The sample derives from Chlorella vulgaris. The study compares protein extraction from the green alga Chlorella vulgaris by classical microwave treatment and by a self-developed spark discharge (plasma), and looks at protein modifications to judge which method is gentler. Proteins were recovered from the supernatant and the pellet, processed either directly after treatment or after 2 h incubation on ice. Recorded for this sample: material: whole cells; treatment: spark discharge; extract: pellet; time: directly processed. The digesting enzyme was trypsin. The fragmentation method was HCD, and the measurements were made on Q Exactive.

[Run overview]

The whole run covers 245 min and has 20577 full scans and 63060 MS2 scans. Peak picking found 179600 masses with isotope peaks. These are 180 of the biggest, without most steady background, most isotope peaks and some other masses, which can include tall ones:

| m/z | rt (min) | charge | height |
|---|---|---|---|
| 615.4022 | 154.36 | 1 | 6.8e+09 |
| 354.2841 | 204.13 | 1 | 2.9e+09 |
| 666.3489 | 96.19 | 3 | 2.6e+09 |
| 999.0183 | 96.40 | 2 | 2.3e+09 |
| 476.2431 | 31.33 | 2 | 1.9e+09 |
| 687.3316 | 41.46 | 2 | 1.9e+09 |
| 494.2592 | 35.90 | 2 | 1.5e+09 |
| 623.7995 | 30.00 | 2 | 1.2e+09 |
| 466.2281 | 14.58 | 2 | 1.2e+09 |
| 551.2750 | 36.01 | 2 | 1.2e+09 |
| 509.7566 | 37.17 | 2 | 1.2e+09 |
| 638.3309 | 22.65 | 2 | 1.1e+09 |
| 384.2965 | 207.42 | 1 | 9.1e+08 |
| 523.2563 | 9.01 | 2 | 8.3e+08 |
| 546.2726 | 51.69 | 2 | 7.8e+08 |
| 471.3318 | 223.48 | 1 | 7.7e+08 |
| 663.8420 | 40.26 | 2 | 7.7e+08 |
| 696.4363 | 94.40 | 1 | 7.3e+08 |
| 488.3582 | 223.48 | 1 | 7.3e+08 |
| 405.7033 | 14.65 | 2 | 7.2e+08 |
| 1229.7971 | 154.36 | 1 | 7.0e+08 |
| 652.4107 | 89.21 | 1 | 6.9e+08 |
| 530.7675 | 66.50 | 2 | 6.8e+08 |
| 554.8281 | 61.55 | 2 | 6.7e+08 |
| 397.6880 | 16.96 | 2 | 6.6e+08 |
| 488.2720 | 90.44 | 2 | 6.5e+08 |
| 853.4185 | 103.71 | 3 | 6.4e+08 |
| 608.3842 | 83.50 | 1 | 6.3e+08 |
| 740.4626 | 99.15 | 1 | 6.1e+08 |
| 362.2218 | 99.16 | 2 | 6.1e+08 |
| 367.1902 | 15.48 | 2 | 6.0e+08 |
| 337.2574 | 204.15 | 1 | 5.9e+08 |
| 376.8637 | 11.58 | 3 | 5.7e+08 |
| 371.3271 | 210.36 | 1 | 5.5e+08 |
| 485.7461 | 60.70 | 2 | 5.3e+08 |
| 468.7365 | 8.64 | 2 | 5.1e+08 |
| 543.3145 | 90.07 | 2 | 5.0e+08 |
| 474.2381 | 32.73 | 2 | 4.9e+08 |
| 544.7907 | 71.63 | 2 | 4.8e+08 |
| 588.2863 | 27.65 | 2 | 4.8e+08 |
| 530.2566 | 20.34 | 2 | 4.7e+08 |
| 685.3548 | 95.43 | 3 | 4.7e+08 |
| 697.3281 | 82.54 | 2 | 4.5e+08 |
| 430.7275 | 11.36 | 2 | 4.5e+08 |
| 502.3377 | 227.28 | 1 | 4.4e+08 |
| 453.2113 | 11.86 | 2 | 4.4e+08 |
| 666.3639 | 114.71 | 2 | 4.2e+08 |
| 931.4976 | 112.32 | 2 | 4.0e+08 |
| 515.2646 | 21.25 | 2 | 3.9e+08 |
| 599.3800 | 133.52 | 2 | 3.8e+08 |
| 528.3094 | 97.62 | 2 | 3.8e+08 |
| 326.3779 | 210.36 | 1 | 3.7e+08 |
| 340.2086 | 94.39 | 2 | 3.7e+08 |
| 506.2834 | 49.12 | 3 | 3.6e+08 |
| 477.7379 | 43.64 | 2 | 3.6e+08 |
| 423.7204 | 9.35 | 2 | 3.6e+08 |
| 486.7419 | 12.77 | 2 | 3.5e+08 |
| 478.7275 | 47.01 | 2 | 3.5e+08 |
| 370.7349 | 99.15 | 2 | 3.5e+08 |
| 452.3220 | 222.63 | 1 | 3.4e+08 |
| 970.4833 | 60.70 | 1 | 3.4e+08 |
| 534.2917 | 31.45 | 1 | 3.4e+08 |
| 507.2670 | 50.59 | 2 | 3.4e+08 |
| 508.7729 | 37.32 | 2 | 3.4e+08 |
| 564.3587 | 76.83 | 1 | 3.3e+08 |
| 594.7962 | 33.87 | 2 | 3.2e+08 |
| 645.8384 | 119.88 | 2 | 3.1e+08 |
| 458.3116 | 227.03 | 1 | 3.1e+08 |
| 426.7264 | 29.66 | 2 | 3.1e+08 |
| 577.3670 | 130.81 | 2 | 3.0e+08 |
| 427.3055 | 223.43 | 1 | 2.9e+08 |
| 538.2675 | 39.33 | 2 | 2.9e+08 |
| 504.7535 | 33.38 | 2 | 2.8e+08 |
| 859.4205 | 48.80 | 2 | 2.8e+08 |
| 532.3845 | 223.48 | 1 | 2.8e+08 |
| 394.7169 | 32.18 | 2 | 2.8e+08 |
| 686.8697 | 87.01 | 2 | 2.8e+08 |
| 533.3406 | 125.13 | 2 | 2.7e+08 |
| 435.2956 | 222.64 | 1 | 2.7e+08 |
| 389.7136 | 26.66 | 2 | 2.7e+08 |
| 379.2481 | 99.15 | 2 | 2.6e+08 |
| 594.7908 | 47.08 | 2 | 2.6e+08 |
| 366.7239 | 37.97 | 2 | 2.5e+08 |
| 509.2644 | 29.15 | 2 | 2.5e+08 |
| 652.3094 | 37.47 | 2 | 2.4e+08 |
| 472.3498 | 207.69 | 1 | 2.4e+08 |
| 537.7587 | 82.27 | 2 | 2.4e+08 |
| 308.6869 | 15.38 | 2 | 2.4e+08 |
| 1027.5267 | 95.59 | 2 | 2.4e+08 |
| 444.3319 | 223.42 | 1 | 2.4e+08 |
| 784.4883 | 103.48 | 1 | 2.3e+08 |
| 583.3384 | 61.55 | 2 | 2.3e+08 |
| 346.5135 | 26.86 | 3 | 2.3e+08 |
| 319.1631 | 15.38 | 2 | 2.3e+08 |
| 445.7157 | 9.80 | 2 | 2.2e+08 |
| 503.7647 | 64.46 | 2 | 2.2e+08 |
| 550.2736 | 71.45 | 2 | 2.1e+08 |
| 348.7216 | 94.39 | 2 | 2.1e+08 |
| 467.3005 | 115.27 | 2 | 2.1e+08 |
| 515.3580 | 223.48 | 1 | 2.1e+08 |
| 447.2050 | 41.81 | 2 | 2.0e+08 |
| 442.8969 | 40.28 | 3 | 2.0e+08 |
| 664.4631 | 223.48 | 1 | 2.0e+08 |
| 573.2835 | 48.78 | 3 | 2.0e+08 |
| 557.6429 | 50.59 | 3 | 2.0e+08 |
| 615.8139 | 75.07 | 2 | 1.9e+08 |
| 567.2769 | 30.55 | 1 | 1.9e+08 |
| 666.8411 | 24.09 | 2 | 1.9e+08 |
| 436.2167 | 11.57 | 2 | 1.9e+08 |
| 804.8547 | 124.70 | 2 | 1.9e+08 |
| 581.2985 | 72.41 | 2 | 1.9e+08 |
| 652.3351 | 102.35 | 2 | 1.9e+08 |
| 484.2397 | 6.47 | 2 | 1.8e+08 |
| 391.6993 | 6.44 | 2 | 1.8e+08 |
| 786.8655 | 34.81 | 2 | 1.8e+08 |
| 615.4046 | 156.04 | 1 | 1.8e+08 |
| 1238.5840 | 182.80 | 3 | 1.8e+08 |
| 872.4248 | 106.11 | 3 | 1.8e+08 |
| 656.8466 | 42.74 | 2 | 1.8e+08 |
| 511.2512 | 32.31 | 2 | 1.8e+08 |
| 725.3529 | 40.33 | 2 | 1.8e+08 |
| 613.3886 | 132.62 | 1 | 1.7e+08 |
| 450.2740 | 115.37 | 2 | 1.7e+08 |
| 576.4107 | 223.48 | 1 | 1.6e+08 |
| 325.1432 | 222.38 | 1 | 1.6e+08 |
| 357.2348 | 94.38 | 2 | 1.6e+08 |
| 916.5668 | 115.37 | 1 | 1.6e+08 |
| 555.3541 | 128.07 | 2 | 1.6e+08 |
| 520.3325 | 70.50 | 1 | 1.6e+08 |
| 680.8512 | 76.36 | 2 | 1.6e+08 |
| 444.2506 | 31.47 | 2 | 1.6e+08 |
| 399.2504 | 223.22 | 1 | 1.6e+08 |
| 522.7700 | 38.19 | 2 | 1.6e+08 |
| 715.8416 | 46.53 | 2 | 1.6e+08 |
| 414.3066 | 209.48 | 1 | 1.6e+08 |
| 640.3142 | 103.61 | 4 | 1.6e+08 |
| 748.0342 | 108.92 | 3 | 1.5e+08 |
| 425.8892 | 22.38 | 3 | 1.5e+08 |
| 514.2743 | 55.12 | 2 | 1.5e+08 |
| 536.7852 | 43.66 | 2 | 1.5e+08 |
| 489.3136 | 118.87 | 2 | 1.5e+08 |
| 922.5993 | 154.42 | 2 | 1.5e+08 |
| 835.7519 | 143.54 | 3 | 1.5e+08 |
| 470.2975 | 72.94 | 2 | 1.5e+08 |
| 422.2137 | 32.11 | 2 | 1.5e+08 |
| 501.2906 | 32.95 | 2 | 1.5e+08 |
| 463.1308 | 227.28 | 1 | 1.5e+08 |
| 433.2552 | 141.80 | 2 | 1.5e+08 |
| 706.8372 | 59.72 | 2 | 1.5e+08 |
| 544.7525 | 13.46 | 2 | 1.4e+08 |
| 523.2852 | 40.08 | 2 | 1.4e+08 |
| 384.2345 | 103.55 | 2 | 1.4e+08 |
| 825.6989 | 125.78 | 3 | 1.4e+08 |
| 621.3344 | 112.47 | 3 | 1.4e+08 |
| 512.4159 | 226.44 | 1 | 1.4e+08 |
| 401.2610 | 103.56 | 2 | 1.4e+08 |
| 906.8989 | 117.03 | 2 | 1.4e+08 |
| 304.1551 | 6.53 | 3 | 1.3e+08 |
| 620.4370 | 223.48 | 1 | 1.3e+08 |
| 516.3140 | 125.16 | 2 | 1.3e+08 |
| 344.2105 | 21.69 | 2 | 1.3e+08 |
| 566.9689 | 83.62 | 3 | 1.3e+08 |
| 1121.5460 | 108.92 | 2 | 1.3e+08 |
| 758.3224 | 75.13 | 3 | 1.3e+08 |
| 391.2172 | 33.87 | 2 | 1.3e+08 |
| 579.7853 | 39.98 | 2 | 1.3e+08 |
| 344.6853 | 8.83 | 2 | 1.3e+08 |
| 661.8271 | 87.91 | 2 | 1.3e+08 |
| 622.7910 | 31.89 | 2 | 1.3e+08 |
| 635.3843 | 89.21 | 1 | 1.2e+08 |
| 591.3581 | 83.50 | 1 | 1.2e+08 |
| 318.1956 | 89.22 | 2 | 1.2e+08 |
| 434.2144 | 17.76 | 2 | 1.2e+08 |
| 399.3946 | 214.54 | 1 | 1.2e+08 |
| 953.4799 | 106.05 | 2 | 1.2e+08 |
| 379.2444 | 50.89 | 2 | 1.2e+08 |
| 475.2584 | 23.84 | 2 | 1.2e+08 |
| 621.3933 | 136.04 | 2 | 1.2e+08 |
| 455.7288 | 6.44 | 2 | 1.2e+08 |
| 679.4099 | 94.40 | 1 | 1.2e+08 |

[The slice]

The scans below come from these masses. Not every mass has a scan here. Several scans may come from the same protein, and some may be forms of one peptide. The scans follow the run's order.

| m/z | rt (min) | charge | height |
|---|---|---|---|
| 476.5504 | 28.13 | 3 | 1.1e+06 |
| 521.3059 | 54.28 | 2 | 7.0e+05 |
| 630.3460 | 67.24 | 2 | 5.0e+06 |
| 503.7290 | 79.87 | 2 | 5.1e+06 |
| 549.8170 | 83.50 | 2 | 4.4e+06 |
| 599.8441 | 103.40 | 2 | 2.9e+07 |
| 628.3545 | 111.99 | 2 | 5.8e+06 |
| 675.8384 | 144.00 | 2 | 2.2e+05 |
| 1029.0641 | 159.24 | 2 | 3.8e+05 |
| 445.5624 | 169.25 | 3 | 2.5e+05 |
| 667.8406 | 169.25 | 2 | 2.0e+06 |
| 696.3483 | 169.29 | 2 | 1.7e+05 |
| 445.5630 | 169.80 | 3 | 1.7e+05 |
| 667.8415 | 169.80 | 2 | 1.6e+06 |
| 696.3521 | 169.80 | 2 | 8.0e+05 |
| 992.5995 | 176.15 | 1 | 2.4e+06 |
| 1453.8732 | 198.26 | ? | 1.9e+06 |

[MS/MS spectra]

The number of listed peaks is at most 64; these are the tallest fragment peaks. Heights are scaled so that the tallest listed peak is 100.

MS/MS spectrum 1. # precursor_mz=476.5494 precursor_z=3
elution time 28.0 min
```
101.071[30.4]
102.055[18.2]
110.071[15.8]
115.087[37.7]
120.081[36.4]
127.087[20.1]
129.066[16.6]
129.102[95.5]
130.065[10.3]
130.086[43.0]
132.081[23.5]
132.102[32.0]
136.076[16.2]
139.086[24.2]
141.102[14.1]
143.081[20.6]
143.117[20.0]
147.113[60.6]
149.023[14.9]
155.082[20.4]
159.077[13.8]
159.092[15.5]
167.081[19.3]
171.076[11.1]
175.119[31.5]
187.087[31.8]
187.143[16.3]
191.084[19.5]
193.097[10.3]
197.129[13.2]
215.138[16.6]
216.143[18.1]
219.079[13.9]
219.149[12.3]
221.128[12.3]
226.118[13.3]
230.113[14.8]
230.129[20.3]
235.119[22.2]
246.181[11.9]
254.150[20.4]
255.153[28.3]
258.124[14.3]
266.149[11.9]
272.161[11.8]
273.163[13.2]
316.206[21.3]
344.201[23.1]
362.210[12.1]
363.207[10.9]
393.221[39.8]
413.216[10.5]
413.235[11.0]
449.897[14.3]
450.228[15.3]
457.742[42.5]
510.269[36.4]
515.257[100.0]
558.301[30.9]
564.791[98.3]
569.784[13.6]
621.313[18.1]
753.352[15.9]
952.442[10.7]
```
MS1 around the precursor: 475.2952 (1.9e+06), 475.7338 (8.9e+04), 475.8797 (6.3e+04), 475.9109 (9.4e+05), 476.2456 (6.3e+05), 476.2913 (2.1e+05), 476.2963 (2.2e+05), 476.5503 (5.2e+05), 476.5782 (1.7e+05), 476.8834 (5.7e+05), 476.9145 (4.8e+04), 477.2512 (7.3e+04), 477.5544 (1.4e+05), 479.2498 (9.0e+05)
ID: AWM(ox)AAQDQPHEK (confidence 0.85)
Ions assigned: immonium Q at 101.071, immonium E at 102.055, immonium H at 110.071, y1-H2O+ at 129.102, y1-NH3+ at 130.086, y1+ at 147.113, immonium W at 159.092, a2+ at 230.129, b2+ at 258.124, y3+ at 413.216, y4+ at 510.269, y6+ at 753.352, y8+ at 952.442

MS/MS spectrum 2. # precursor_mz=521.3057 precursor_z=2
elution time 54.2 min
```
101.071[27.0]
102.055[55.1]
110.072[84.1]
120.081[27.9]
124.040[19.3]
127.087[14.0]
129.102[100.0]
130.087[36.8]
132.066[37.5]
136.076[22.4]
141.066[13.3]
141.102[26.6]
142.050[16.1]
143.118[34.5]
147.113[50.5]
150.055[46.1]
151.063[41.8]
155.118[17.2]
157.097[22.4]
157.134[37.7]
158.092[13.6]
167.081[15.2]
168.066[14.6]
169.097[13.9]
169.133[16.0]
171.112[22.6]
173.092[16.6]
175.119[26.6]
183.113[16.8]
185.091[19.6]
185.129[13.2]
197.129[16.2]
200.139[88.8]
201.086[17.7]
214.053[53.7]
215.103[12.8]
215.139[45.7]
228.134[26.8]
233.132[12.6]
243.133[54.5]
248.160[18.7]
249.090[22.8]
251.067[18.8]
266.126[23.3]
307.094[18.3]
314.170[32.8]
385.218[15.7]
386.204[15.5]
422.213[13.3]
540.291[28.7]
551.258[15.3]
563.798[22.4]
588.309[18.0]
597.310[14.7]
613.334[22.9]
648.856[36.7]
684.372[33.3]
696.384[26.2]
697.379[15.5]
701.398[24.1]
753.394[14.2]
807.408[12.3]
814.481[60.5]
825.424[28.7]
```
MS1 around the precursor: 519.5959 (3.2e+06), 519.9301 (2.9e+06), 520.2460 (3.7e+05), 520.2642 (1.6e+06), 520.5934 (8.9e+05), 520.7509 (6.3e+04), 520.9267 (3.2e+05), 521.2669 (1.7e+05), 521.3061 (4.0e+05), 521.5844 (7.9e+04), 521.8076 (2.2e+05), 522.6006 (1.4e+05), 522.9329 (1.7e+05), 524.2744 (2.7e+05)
ID: NILLNEGIR (confidence 0.98)
Ions assigned: immonium E at 102.055, y1-NH3+ at 158.092, y1+ at 175.119, a2+ at 200.139, b2+ at 228.134, y5+ at 588.309, y6-NH3+ at 684.372, b6+ at 697.379, y6+ at 701.398, y7+ at 814.481

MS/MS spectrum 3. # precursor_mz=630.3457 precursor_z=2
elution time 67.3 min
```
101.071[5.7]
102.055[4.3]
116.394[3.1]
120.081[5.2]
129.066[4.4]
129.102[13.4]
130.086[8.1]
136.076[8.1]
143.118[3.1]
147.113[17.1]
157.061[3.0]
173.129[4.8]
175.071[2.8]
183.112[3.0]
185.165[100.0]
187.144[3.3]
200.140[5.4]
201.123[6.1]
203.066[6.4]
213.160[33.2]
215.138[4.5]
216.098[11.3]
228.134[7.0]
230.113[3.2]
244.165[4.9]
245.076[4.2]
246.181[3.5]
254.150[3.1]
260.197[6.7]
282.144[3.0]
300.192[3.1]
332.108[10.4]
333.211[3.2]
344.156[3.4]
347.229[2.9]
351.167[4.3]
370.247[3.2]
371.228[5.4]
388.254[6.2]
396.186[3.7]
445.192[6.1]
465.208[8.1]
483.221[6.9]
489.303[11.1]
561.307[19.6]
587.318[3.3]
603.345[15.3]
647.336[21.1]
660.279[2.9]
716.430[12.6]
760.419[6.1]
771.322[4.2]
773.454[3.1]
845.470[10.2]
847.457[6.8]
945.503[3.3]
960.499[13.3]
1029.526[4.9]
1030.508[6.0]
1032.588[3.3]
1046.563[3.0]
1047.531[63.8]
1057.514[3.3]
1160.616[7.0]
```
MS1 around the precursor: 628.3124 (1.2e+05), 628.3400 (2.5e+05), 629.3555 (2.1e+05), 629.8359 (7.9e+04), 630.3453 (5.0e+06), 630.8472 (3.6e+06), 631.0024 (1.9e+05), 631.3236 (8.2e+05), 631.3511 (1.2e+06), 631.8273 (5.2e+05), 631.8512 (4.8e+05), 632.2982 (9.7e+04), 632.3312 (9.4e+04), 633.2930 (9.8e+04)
ID: VLSDELNTQLK (confidence 0.99)
Ions assigned: immonium Q at 101.071, immonium E at 102.055, y1-H2O+ at 129.102, y1-NH3+ at 130.086, y1+ at 147.113, internal LS-CO at 173.129, internal SD-CO at 175.071, internal LS-H2O at 183.112, a2+ at 185.165, internal LN-CO at 200.140, internal LS at 201.123, internal SD at 203.066, b2+ at 213.160, internal NT at 216.098, internal LN at 228.134, internal TQ at 230.113, internal DE at 245.076, y2+ at 260.197, b3+ at 300.192, internal SDE at 332.108, internal NTQ at 344.156, y3-H2O+ at 370.247, y3-NH3+ at 371.228, y3+ at 388.254, internal LSDE at 445.192, y4+ at 489.303, y5+ at 603.345, y6+ at 716.430, y7+ at 845.470, y8+ at 960.499, y9-H2O+ at 1029.526, y9-NH3+ at 1030.508, y9+ at 1047.531, y10+ at 1160.616

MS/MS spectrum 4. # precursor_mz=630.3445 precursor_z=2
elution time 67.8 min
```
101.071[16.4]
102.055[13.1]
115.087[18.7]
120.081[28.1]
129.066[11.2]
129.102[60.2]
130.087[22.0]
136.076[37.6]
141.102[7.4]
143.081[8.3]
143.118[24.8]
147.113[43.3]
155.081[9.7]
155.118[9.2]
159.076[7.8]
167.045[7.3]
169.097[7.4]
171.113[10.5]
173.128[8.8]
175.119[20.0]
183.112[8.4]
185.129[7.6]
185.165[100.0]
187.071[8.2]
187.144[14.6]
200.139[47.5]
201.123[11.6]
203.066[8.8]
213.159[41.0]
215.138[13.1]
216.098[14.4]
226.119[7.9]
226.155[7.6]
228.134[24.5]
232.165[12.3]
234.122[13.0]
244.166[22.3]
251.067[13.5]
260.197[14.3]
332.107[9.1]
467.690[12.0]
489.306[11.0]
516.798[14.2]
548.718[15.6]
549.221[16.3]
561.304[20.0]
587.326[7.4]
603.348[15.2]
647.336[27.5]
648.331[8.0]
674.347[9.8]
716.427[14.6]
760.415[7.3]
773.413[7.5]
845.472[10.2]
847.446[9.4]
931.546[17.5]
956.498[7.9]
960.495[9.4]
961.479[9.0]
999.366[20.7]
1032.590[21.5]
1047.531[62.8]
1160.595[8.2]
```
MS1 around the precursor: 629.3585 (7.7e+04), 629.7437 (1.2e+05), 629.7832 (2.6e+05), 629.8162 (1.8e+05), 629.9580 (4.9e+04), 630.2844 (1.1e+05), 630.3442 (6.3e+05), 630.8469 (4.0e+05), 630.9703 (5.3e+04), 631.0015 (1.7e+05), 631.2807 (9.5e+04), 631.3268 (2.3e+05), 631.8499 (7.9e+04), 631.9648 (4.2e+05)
Same precursor as scan 3. Shared peaks include that scan's y1+, y2+, y4+, y5+, y6+, y7+, y8+ and y9+.
ID: VLSDELNTQLK (confidence 0.99)
Ions assigned: immonium Q at 101.071, immonium E at 102.055, y1-H2O+ at 129.102, y1-NH3+ at 130.087, y1+ at 147.113, a2+ at 185.165, b2+ at 213.159, y2+ at 260.197, internal SDE at 332.107, y4+ at 489.306, y5+ at 603.348, y6+ at 716.427, y7+ at 845.472, y8+ at 960.495, y9+ at 1047.531

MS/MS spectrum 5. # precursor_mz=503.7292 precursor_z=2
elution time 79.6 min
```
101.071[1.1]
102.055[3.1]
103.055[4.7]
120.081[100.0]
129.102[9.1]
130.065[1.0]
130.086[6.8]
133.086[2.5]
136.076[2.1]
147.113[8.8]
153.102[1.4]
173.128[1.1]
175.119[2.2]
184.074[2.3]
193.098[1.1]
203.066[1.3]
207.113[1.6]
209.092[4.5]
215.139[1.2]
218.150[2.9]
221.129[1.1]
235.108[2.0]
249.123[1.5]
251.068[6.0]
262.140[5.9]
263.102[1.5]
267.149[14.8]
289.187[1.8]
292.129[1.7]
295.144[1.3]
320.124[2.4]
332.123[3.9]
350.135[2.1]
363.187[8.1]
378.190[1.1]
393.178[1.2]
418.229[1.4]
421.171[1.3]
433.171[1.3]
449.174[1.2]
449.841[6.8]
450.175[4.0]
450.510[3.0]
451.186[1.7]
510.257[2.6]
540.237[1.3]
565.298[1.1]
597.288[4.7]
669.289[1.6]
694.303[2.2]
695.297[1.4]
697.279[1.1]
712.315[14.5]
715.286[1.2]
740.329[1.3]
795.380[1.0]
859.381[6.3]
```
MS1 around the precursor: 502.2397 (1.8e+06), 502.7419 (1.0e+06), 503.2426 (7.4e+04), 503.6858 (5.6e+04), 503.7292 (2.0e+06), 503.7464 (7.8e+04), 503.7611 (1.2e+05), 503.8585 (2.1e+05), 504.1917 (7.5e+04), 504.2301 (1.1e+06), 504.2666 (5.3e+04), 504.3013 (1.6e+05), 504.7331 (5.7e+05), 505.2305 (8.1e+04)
ID: FFDSFTDK (confidence 0.99)
Ions assigned: immonium F at 120.081, y1-H2O+ at 129.102, y1-NH3+ at 130.086, y1+ at 147.113, internal DS at 203.066, internal SF-CO at 207.113, internal FT-CO at 221.129, internal SF at 235.108, internal FT at 249.123, y2+ at 262.140, internal FD at 263.102, a2+ at 267.149, b2+ at 295.144, internal FDS-H2O at 332.123, internal FDS at 350.135, y3+ at 363.187, internal DSFT at 451.186, y4+ at 510.257, y5+ at 597.288, y6-H2O+ at 694.303, y6+ at 712.315, y7+ at 859.381

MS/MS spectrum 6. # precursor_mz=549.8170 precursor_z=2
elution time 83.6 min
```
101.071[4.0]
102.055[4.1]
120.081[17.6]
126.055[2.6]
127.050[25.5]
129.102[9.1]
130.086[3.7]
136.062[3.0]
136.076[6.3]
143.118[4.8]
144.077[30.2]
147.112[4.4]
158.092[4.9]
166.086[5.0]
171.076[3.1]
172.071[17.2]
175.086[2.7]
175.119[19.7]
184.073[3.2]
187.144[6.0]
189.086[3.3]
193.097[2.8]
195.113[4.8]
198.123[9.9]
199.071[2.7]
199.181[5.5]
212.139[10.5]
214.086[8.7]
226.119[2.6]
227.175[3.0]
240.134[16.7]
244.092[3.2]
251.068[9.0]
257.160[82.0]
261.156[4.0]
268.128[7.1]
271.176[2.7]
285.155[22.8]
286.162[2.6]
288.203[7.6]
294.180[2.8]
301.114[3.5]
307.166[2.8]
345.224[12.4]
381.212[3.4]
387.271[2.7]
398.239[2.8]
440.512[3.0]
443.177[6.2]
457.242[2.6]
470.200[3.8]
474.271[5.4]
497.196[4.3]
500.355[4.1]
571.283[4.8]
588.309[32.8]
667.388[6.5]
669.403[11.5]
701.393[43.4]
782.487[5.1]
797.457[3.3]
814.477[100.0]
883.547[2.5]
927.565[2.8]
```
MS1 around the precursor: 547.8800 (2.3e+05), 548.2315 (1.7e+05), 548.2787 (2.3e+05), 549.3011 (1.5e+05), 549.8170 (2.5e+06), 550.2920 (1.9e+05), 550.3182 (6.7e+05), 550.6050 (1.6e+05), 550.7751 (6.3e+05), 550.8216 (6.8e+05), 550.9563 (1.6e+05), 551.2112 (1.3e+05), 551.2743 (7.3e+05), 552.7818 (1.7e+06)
Relative to scan 2, this peptide measures about 57.02 Da heavier. Shared peaks include scan 2's y1+, y5+, y6+ and y7+. Shifted by that mass: scan 2's b2+ to 285.155.
ID: (cam)-NILLNEGIR (confidence 0.85)
Ions assigned: immonium E at 102.055, a1+ at 144.077, y1-NH3+ at 158.092, b1+ at 172.071, y1+ at 175.119, internal IL-CO at 199.181, internal IL at 227.175, internal NE at 244.092, a2+ at 257.160, b2-NH3+ at 268.128, y2-NH3+ at 271.176, b2+ at 285.155, y2+ at 288.203, internal NEG at 301.114, y3+ at 345.224, b3-NH3+ at 381.212, b3+ at 398.239, y4-NH3+ at 457.242, y4+ at 474.271, y5-NH3+ at 571.283, y5+ at 588.309, y6+ at 701.393, y7-NH3+ at 797.457, y7+ at 814.477, y8+ at 927.565

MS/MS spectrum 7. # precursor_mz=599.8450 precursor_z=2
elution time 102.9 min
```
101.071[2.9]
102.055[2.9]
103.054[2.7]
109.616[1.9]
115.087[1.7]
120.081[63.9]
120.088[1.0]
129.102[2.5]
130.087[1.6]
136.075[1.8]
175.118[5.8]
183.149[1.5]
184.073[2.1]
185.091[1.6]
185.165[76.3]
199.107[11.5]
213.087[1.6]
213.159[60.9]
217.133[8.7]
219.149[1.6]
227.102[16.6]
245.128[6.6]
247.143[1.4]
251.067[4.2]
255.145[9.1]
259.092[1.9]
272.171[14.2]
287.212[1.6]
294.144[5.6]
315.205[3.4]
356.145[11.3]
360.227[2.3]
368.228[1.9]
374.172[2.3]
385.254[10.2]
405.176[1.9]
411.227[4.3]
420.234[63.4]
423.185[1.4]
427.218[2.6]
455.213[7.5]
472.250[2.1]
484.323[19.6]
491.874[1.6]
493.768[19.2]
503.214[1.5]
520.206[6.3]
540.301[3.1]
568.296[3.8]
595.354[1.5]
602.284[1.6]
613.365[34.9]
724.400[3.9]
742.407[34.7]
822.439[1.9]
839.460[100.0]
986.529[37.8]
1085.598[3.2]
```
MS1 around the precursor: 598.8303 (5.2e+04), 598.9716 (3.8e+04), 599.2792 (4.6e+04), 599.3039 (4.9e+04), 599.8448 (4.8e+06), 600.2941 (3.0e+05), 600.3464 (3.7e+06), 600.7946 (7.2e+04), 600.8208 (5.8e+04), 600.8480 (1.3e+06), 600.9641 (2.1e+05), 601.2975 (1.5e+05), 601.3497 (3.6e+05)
ID: LVFPEEVLPR (confidence 0.99)
Ions assigned: immonium E at 102.055, immonium F at 120.081, y1+ at 175.118, a2+ at 185.165, internal PE-CO at 199.107, b2+ at 213.159, internal FP-CO at 217.133, internal VF-CO at 219.149, internal PE at 227.102, internal FP at 245.128, internal VF at 247.143, y2-NH3+ at 255.145, internal EE at 259.092, y2+ at 272.171, internal PEE at 356.145, b3+ at 360.227, y3-NH3+ at 368.228, internal FPE at 374.172, y3+ at 385.254, y7-H2O++ at 411.227, y7++ at 420.234, internal PEEV at 455.213, y4+ at 484.323, y8++ at 493.768, internal FPEE at 503.214, internal PEEVL at 568.296, y5-H2O+ at 595.354, y5+ at 613.365, y6-H2O+ at 724.400, y6+ at 742.407, y7-NH3+ at 822.439, y7+ at 839.460, y8+ at 986.529, y9+ at 1085.598

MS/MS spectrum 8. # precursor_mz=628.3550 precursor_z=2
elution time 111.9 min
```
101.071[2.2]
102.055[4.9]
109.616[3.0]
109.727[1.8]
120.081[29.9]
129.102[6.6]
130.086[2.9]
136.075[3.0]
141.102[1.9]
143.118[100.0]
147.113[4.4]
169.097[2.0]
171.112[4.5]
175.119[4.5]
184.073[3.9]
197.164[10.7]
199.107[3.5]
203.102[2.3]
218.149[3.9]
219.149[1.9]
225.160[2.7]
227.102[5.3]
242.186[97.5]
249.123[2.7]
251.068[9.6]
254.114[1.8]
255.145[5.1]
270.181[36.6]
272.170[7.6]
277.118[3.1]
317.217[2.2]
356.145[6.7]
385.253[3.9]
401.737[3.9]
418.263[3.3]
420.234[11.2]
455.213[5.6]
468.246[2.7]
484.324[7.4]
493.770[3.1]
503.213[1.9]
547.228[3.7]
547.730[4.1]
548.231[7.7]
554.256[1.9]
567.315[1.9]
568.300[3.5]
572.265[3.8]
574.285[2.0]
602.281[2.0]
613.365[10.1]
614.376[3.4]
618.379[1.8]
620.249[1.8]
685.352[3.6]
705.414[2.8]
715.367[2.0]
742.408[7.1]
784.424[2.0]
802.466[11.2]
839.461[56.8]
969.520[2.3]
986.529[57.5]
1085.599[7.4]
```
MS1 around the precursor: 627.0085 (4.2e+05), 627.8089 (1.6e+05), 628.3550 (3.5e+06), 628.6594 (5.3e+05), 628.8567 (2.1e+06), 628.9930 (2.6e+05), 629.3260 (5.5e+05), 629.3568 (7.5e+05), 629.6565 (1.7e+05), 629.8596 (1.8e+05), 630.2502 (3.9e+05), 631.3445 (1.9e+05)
Compared with scan 7, the neutral mass is about 57.02 Da heavier. Shared peaks include scan 7's y4+, y5+, y6+, y7+, y7++, y8+, y8++ and y9+. Moved by the same mass: scan 7's b2+ to 270.181.
ID: (cam)-LVFPEEVLPR (confidence 0.80)
Ions assigned: immonium E at 102.055, immonium F at 120.081, a1+ at 143.118, b1+ at 171.112, y1+ at 175.119, internal PE-CO at 199.107, internal PE at 227.102, a2+ at 242.186, y2-NH3+ at 255.145, b2+ at 270.181, y2+ at 272.170, internal PEE at 356.145, y3+ at 385.253, y7++ at 420.234, internal PEEV at 455.213, y4+ at 484.324, y8++ at 493.770, internal FPEE at 503.213, internal PEEVL at 568.300, y5+ at 613.365, y6+ at 742.408, y7+ at 839.461, y8+ at 986.529, y9+ at 1085.599

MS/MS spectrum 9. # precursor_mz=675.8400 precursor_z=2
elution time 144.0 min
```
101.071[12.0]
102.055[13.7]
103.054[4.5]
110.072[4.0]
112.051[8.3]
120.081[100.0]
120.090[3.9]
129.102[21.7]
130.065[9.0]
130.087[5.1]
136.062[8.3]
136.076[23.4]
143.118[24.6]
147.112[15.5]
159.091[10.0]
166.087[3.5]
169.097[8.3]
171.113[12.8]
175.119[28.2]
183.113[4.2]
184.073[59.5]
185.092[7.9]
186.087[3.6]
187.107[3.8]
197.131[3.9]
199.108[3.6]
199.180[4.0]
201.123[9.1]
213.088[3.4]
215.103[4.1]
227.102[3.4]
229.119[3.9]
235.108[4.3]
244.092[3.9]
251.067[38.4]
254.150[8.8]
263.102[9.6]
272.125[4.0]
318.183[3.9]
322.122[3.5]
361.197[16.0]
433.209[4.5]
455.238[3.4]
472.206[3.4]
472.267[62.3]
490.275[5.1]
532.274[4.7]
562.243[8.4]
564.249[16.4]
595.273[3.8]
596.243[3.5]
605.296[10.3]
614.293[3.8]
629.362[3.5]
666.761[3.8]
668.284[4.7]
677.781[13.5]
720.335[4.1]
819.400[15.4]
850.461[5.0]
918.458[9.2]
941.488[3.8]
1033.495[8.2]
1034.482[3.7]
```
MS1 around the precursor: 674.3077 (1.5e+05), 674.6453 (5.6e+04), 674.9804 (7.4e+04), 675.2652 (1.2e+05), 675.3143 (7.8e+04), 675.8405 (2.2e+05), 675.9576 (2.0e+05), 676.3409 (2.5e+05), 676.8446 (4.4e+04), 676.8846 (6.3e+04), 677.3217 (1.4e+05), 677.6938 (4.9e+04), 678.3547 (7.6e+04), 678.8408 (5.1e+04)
ID: GLFDVVDDW(ox)LR (confidence 0.75)
Ions assigned: immonium F at 120.081, a2+ at 143.118, immonium W at 159.091, b2+ at 171.113, y1+ at 175.119, b3+ at 318.183, b4+ at 433.209, y3-H2O+ at 472.267, y3+ at 490.275, b5+ at 532.274, y4+ at 605.296, y5+ at 720.335, y6+ at 819.400, y7+ at 918.458, y8+ at 1033.495

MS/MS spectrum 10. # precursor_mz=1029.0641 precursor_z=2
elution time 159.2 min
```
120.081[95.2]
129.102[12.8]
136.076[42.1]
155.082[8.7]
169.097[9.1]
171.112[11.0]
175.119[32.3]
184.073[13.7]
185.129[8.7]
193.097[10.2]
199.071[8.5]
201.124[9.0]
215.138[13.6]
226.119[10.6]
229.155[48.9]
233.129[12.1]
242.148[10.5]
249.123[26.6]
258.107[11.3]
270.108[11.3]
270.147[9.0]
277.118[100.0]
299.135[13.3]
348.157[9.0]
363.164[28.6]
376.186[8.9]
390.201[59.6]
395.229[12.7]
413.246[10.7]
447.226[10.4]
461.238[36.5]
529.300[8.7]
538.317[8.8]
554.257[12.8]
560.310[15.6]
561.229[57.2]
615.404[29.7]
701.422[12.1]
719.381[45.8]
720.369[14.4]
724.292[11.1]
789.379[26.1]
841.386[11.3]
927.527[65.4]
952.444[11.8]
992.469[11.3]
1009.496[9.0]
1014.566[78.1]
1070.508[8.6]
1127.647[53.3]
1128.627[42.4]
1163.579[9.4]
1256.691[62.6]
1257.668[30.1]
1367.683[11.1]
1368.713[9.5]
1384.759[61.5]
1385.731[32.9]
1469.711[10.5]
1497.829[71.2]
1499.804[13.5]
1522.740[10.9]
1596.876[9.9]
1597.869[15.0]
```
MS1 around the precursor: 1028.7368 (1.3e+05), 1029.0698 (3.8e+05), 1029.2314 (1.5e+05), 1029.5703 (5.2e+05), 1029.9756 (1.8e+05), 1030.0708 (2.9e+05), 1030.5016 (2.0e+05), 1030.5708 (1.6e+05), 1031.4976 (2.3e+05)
ID: FELAVLQEISPEVLNSIR (confidence 0.99)
Ions assigned: immonium F at 120.081, internal AV at 171.112, y1+ at 175.119, internal LA at 185.129, internal IS at 201.124, internal LQ at 242.148, a2+ at 249.123, internal QE at 258.107, b2+ at 277.118, b3+ at 390.201, b4+ at 461.238, b5+ at 560.310, y6+ at 701.422, y8+ at 927.527, y9+ at 1014.566, y10+ at 1127.647, y11+ at 1256.691, y12+ at 1384.759, y13+ at 1497.829, y14+ at 1596.876, y14+ isotope at 1597.869

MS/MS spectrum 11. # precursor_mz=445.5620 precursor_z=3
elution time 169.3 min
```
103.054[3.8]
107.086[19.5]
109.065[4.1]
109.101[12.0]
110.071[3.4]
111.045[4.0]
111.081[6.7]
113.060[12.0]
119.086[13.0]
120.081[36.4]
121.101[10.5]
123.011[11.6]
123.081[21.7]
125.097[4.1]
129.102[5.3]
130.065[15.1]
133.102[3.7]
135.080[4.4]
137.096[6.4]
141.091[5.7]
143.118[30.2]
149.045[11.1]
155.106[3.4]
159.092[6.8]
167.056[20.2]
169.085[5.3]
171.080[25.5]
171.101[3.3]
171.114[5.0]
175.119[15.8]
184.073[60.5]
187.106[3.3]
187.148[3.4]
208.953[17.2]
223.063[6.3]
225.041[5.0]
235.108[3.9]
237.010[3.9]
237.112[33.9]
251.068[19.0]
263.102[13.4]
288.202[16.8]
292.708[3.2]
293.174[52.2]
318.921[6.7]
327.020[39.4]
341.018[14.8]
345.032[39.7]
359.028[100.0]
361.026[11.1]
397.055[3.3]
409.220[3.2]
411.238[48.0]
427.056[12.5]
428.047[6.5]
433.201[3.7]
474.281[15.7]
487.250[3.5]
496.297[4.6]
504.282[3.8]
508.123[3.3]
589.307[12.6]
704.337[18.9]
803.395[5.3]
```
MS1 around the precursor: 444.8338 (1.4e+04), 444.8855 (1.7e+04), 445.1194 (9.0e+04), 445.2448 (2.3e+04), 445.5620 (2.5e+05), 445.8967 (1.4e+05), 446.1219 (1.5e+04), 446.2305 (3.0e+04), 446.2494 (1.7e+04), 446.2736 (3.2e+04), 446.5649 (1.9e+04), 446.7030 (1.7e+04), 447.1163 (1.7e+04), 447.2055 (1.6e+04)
ID: GLFDVVDDWLR (confidence 0.99)
Ions assigned: immonium F at 120.081, a2+ at 143.118, immonium W at 159.092, b2+ at 171.114, y1+ at 175.119, y2+ at 288.202, b4+ at 433.201, y3+ at 474.281, y4+ at 589.307, y5+ at 704.337, y6+ at 803.395

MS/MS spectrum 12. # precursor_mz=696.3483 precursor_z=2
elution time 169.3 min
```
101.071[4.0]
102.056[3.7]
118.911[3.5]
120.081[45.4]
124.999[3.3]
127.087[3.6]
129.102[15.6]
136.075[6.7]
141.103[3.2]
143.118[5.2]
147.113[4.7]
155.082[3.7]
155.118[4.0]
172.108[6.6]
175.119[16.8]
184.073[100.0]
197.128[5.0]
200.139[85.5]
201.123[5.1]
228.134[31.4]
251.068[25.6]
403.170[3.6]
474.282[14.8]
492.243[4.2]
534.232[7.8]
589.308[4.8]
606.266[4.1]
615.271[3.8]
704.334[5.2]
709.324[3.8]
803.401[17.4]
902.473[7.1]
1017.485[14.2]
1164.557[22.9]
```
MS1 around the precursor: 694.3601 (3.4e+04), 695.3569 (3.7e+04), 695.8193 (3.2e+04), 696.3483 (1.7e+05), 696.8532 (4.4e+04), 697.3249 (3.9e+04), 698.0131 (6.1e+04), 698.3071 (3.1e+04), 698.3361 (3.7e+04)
Compared with scan 11, this peptide measures about 57.02 Da heavier. Shared peaks include scan 11's y1+, y3+ and y5+. Shifted by that mass: that scan's b2+ to 228.134.
ID: (cam)-GLFDVVDDWLR (confidence 0.65)
Ions assigned: immonium F at 120.081, y1+ at 175.119, a2+ at 200.139, b2+ at 228.134, y3+ at 474.282, y5+ at 704.334, b7+ at 803.401, y7+ at 902.473, y8+ at 1017.485, y9+ at 1164.557

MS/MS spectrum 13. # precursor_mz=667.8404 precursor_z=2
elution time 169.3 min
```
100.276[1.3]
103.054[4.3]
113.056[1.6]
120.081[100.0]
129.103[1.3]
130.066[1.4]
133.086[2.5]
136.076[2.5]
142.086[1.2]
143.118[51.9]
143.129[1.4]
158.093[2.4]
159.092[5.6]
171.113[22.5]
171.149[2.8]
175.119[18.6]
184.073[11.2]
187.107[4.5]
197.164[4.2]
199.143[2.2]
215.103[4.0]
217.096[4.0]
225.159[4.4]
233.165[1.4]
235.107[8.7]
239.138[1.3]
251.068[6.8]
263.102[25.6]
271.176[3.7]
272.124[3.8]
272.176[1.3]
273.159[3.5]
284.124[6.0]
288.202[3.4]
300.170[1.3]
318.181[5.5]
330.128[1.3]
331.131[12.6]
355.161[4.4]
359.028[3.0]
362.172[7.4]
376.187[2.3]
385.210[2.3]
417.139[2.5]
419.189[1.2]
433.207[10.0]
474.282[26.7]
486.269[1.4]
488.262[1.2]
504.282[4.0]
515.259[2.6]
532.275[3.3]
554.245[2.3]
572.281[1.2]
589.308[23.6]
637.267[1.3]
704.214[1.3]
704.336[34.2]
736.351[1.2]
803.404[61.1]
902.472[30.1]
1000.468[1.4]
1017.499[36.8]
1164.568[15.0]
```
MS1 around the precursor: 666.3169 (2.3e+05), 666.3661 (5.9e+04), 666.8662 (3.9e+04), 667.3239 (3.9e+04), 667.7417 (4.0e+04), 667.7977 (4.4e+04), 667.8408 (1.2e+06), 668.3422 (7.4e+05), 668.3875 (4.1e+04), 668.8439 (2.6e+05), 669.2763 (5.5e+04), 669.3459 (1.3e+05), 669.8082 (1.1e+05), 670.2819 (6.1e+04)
Same neutral mass as scan 11, in a different charge state and at about the same time. The peaks in common include that scan's b2+, b4+, y1+, y2+, y3+, y4+, y5+ and y6+.
ID: GLFDVVDDWLR (confidence 0.99)
Ions assigned: immonium F at 120.081, a2+ at 143.118, y1-NH3+ at 158.093, immonium W at 159.092, b2+ at 171.113, internal VV-CO at 171.149, y1+ at 175.119, internal DV-CO at 187.107, internal VV at 199.143, internal DV at 215.103, internal FD-CO at 235.107, internal FD at 263.102, y2-NH3+ at 271.176, y2+ at 288.202, b3-H2O+ at 300.170, b3+ at 318.181, internal VDD at 330.128, internal FDV at 362.172, internal LFD at 376.187, internal DDW at 417.139, b4+ at 433.207, y3+ at 474.282, a5+ at 504.282, b5+ at 532.275, y4-NH3+ at 572.281, y4+ at 589.308, y5+ at 704.336, y6+ at 803.404, y7+ at 902.472, y8-NH3+ at 1000.468, y8+ at 1017.499, y9+ at 1164.568

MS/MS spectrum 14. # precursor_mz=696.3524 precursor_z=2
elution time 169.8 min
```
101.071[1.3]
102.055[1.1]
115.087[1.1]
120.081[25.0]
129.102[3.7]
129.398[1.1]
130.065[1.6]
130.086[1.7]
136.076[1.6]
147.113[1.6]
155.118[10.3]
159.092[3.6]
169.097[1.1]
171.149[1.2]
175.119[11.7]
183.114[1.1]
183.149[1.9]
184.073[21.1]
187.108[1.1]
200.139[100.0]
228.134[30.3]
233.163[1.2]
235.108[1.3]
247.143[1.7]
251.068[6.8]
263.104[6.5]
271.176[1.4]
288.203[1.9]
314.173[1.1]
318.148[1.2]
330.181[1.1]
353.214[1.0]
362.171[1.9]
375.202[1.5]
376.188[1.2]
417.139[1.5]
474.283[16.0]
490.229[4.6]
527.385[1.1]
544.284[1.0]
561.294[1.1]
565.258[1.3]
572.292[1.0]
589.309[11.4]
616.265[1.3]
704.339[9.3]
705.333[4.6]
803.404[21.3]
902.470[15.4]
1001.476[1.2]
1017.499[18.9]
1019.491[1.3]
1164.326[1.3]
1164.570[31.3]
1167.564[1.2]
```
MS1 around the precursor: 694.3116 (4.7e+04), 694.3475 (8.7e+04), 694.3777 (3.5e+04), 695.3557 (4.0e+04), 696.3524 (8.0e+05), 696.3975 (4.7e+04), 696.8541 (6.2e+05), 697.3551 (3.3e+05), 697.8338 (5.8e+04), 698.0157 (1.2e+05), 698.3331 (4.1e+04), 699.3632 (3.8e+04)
Against scan 13, the neutral mass is about 57.02 Da heavier. Recurring here: that scan's y1+, y2+, y3+, y5+, y7+, y8+ and y9+. Moved by the same mass: scan 13's b2+ to 228.134, b3+ to 375.202, b4+ to 490.229.
ID: (cam)-GLFDVVDDWLR (confidence 0.70)
Ions assigned: immonium F at 120.081, immonium W at 159.092, y1+ at 175.119, a2+ at 200.139, b2+ at 228.134, internal FD-CO at 235.108, internal FD at 263.104, y2-NH3+ at 271.176, y2+ at 288.203, internal DVV at 314.173, internal FDV at 362.171, b3+ at 375.202, internal LFD at 376.188, internal DDW at 417.139, y3+ at 474.283, b4+ at 490.229, y5+ at 704.339, b7+ at 803.404, y7+ at 902.470, y8+ at 1017.499, y9+ at 1164.570

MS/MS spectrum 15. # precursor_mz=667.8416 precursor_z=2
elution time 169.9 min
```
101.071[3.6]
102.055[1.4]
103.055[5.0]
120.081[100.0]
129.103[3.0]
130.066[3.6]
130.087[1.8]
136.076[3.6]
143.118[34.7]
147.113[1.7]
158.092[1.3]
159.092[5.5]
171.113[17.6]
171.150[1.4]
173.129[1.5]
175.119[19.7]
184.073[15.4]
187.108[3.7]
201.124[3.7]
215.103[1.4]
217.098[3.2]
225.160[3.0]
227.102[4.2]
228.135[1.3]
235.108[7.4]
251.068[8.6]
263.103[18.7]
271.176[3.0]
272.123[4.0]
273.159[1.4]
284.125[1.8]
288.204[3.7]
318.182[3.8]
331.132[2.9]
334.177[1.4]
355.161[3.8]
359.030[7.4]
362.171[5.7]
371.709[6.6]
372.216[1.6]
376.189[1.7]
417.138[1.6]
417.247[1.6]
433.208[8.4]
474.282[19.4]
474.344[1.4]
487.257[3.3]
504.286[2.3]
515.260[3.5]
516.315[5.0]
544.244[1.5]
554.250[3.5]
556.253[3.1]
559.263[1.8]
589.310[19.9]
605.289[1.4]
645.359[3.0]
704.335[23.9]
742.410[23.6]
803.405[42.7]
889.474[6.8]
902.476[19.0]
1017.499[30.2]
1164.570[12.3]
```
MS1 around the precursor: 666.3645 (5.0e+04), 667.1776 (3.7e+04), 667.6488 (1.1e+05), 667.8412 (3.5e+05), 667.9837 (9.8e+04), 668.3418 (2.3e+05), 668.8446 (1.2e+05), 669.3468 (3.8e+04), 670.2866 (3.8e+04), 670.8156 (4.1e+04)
Same precursor as scan 13. Shared peaks include scan 13's y2+, y3+, y4+, y5+, y6+, y7+, y8+ and y9+.
ID: GLFDVVDDWLR (confidence 0.99)
Ions assigned: immonium F at 120.081, a2+ at 143.118, y1-NH3+ at 158.092, immonium W at 159.092, b2+ at 171.113, y1+ at 175.119, internal DV-CO at 187.108, internal DV at 215.103, internal FD-CO at 235.108, internal FD at 263.103, y2-NH3+ at 271.176, y2+ at 288.204, b3+ at 318.182, internal FDV at 362.171, internal LFD at 376.189, internal DDW at 417.138, b4+ at 433.208, y3+ at 474.282, y4+ at 589.310, y5+ at 704.335, y6+ at 803.405, y7+ at 902.476, y8+ at 1017.499, y9+ at 1164.570

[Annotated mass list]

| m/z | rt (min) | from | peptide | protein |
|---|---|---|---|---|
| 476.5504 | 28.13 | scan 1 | AWM(ox)AAQDQPHEK | psbD |
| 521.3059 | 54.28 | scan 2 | NILLNEGIR | psbD |
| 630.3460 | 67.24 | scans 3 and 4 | VLSDELNTQLK | atp1 |
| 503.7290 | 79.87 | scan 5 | FFDSFTDK | atp1 |
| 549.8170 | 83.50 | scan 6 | (cam)-NILLNEGIR | psbD |
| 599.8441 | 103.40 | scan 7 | LVFPEEVLPR | psbD |
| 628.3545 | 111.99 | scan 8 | (cam)-LVFPEEVLPR (uncertain) | psbD, if the peptide is right |
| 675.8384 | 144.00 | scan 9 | GLFDVVDDW(ox)LR (uncertain) | psbD, if the peptide is right |
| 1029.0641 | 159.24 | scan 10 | FELAVLQEISPEVLNSIR | atp1 |
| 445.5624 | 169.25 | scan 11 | GLFDVVDDWLR | psbD |
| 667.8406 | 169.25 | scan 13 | GLFDVVDDWLR | psbD |
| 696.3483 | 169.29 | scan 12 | (cam)-GLFDVVDDWLR (uncertain) | psbD, if the peptide is right |
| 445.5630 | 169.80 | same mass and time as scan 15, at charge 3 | GLFDVVDDWLR | psbD |
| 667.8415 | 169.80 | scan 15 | GLFDVVDDWLR | psbD |
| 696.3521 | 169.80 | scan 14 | (cam)-GLFDVVDDWLR (uncertain) | psbD, if the peptide is right |
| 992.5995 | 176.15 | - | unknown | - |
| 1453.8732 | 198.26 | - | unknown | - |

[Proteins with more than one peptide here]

- Scans 1, 2, 6, 7, 11, 13 and 15: 4 peptides of Photosystem II D2 protein (psbD, P56319). These scans cover residues 13-23 and 318-348 of its 352 residues. Scans 8, 9, 12 and 14 may belong here too.
- Scans 3, 4, 5 and 10: 3 peptides of ATP synthase subunit alpha (atp1, A0A650ANL6). These scans cover residues 464-481, 485-495 and 497-504 of its 509 residues.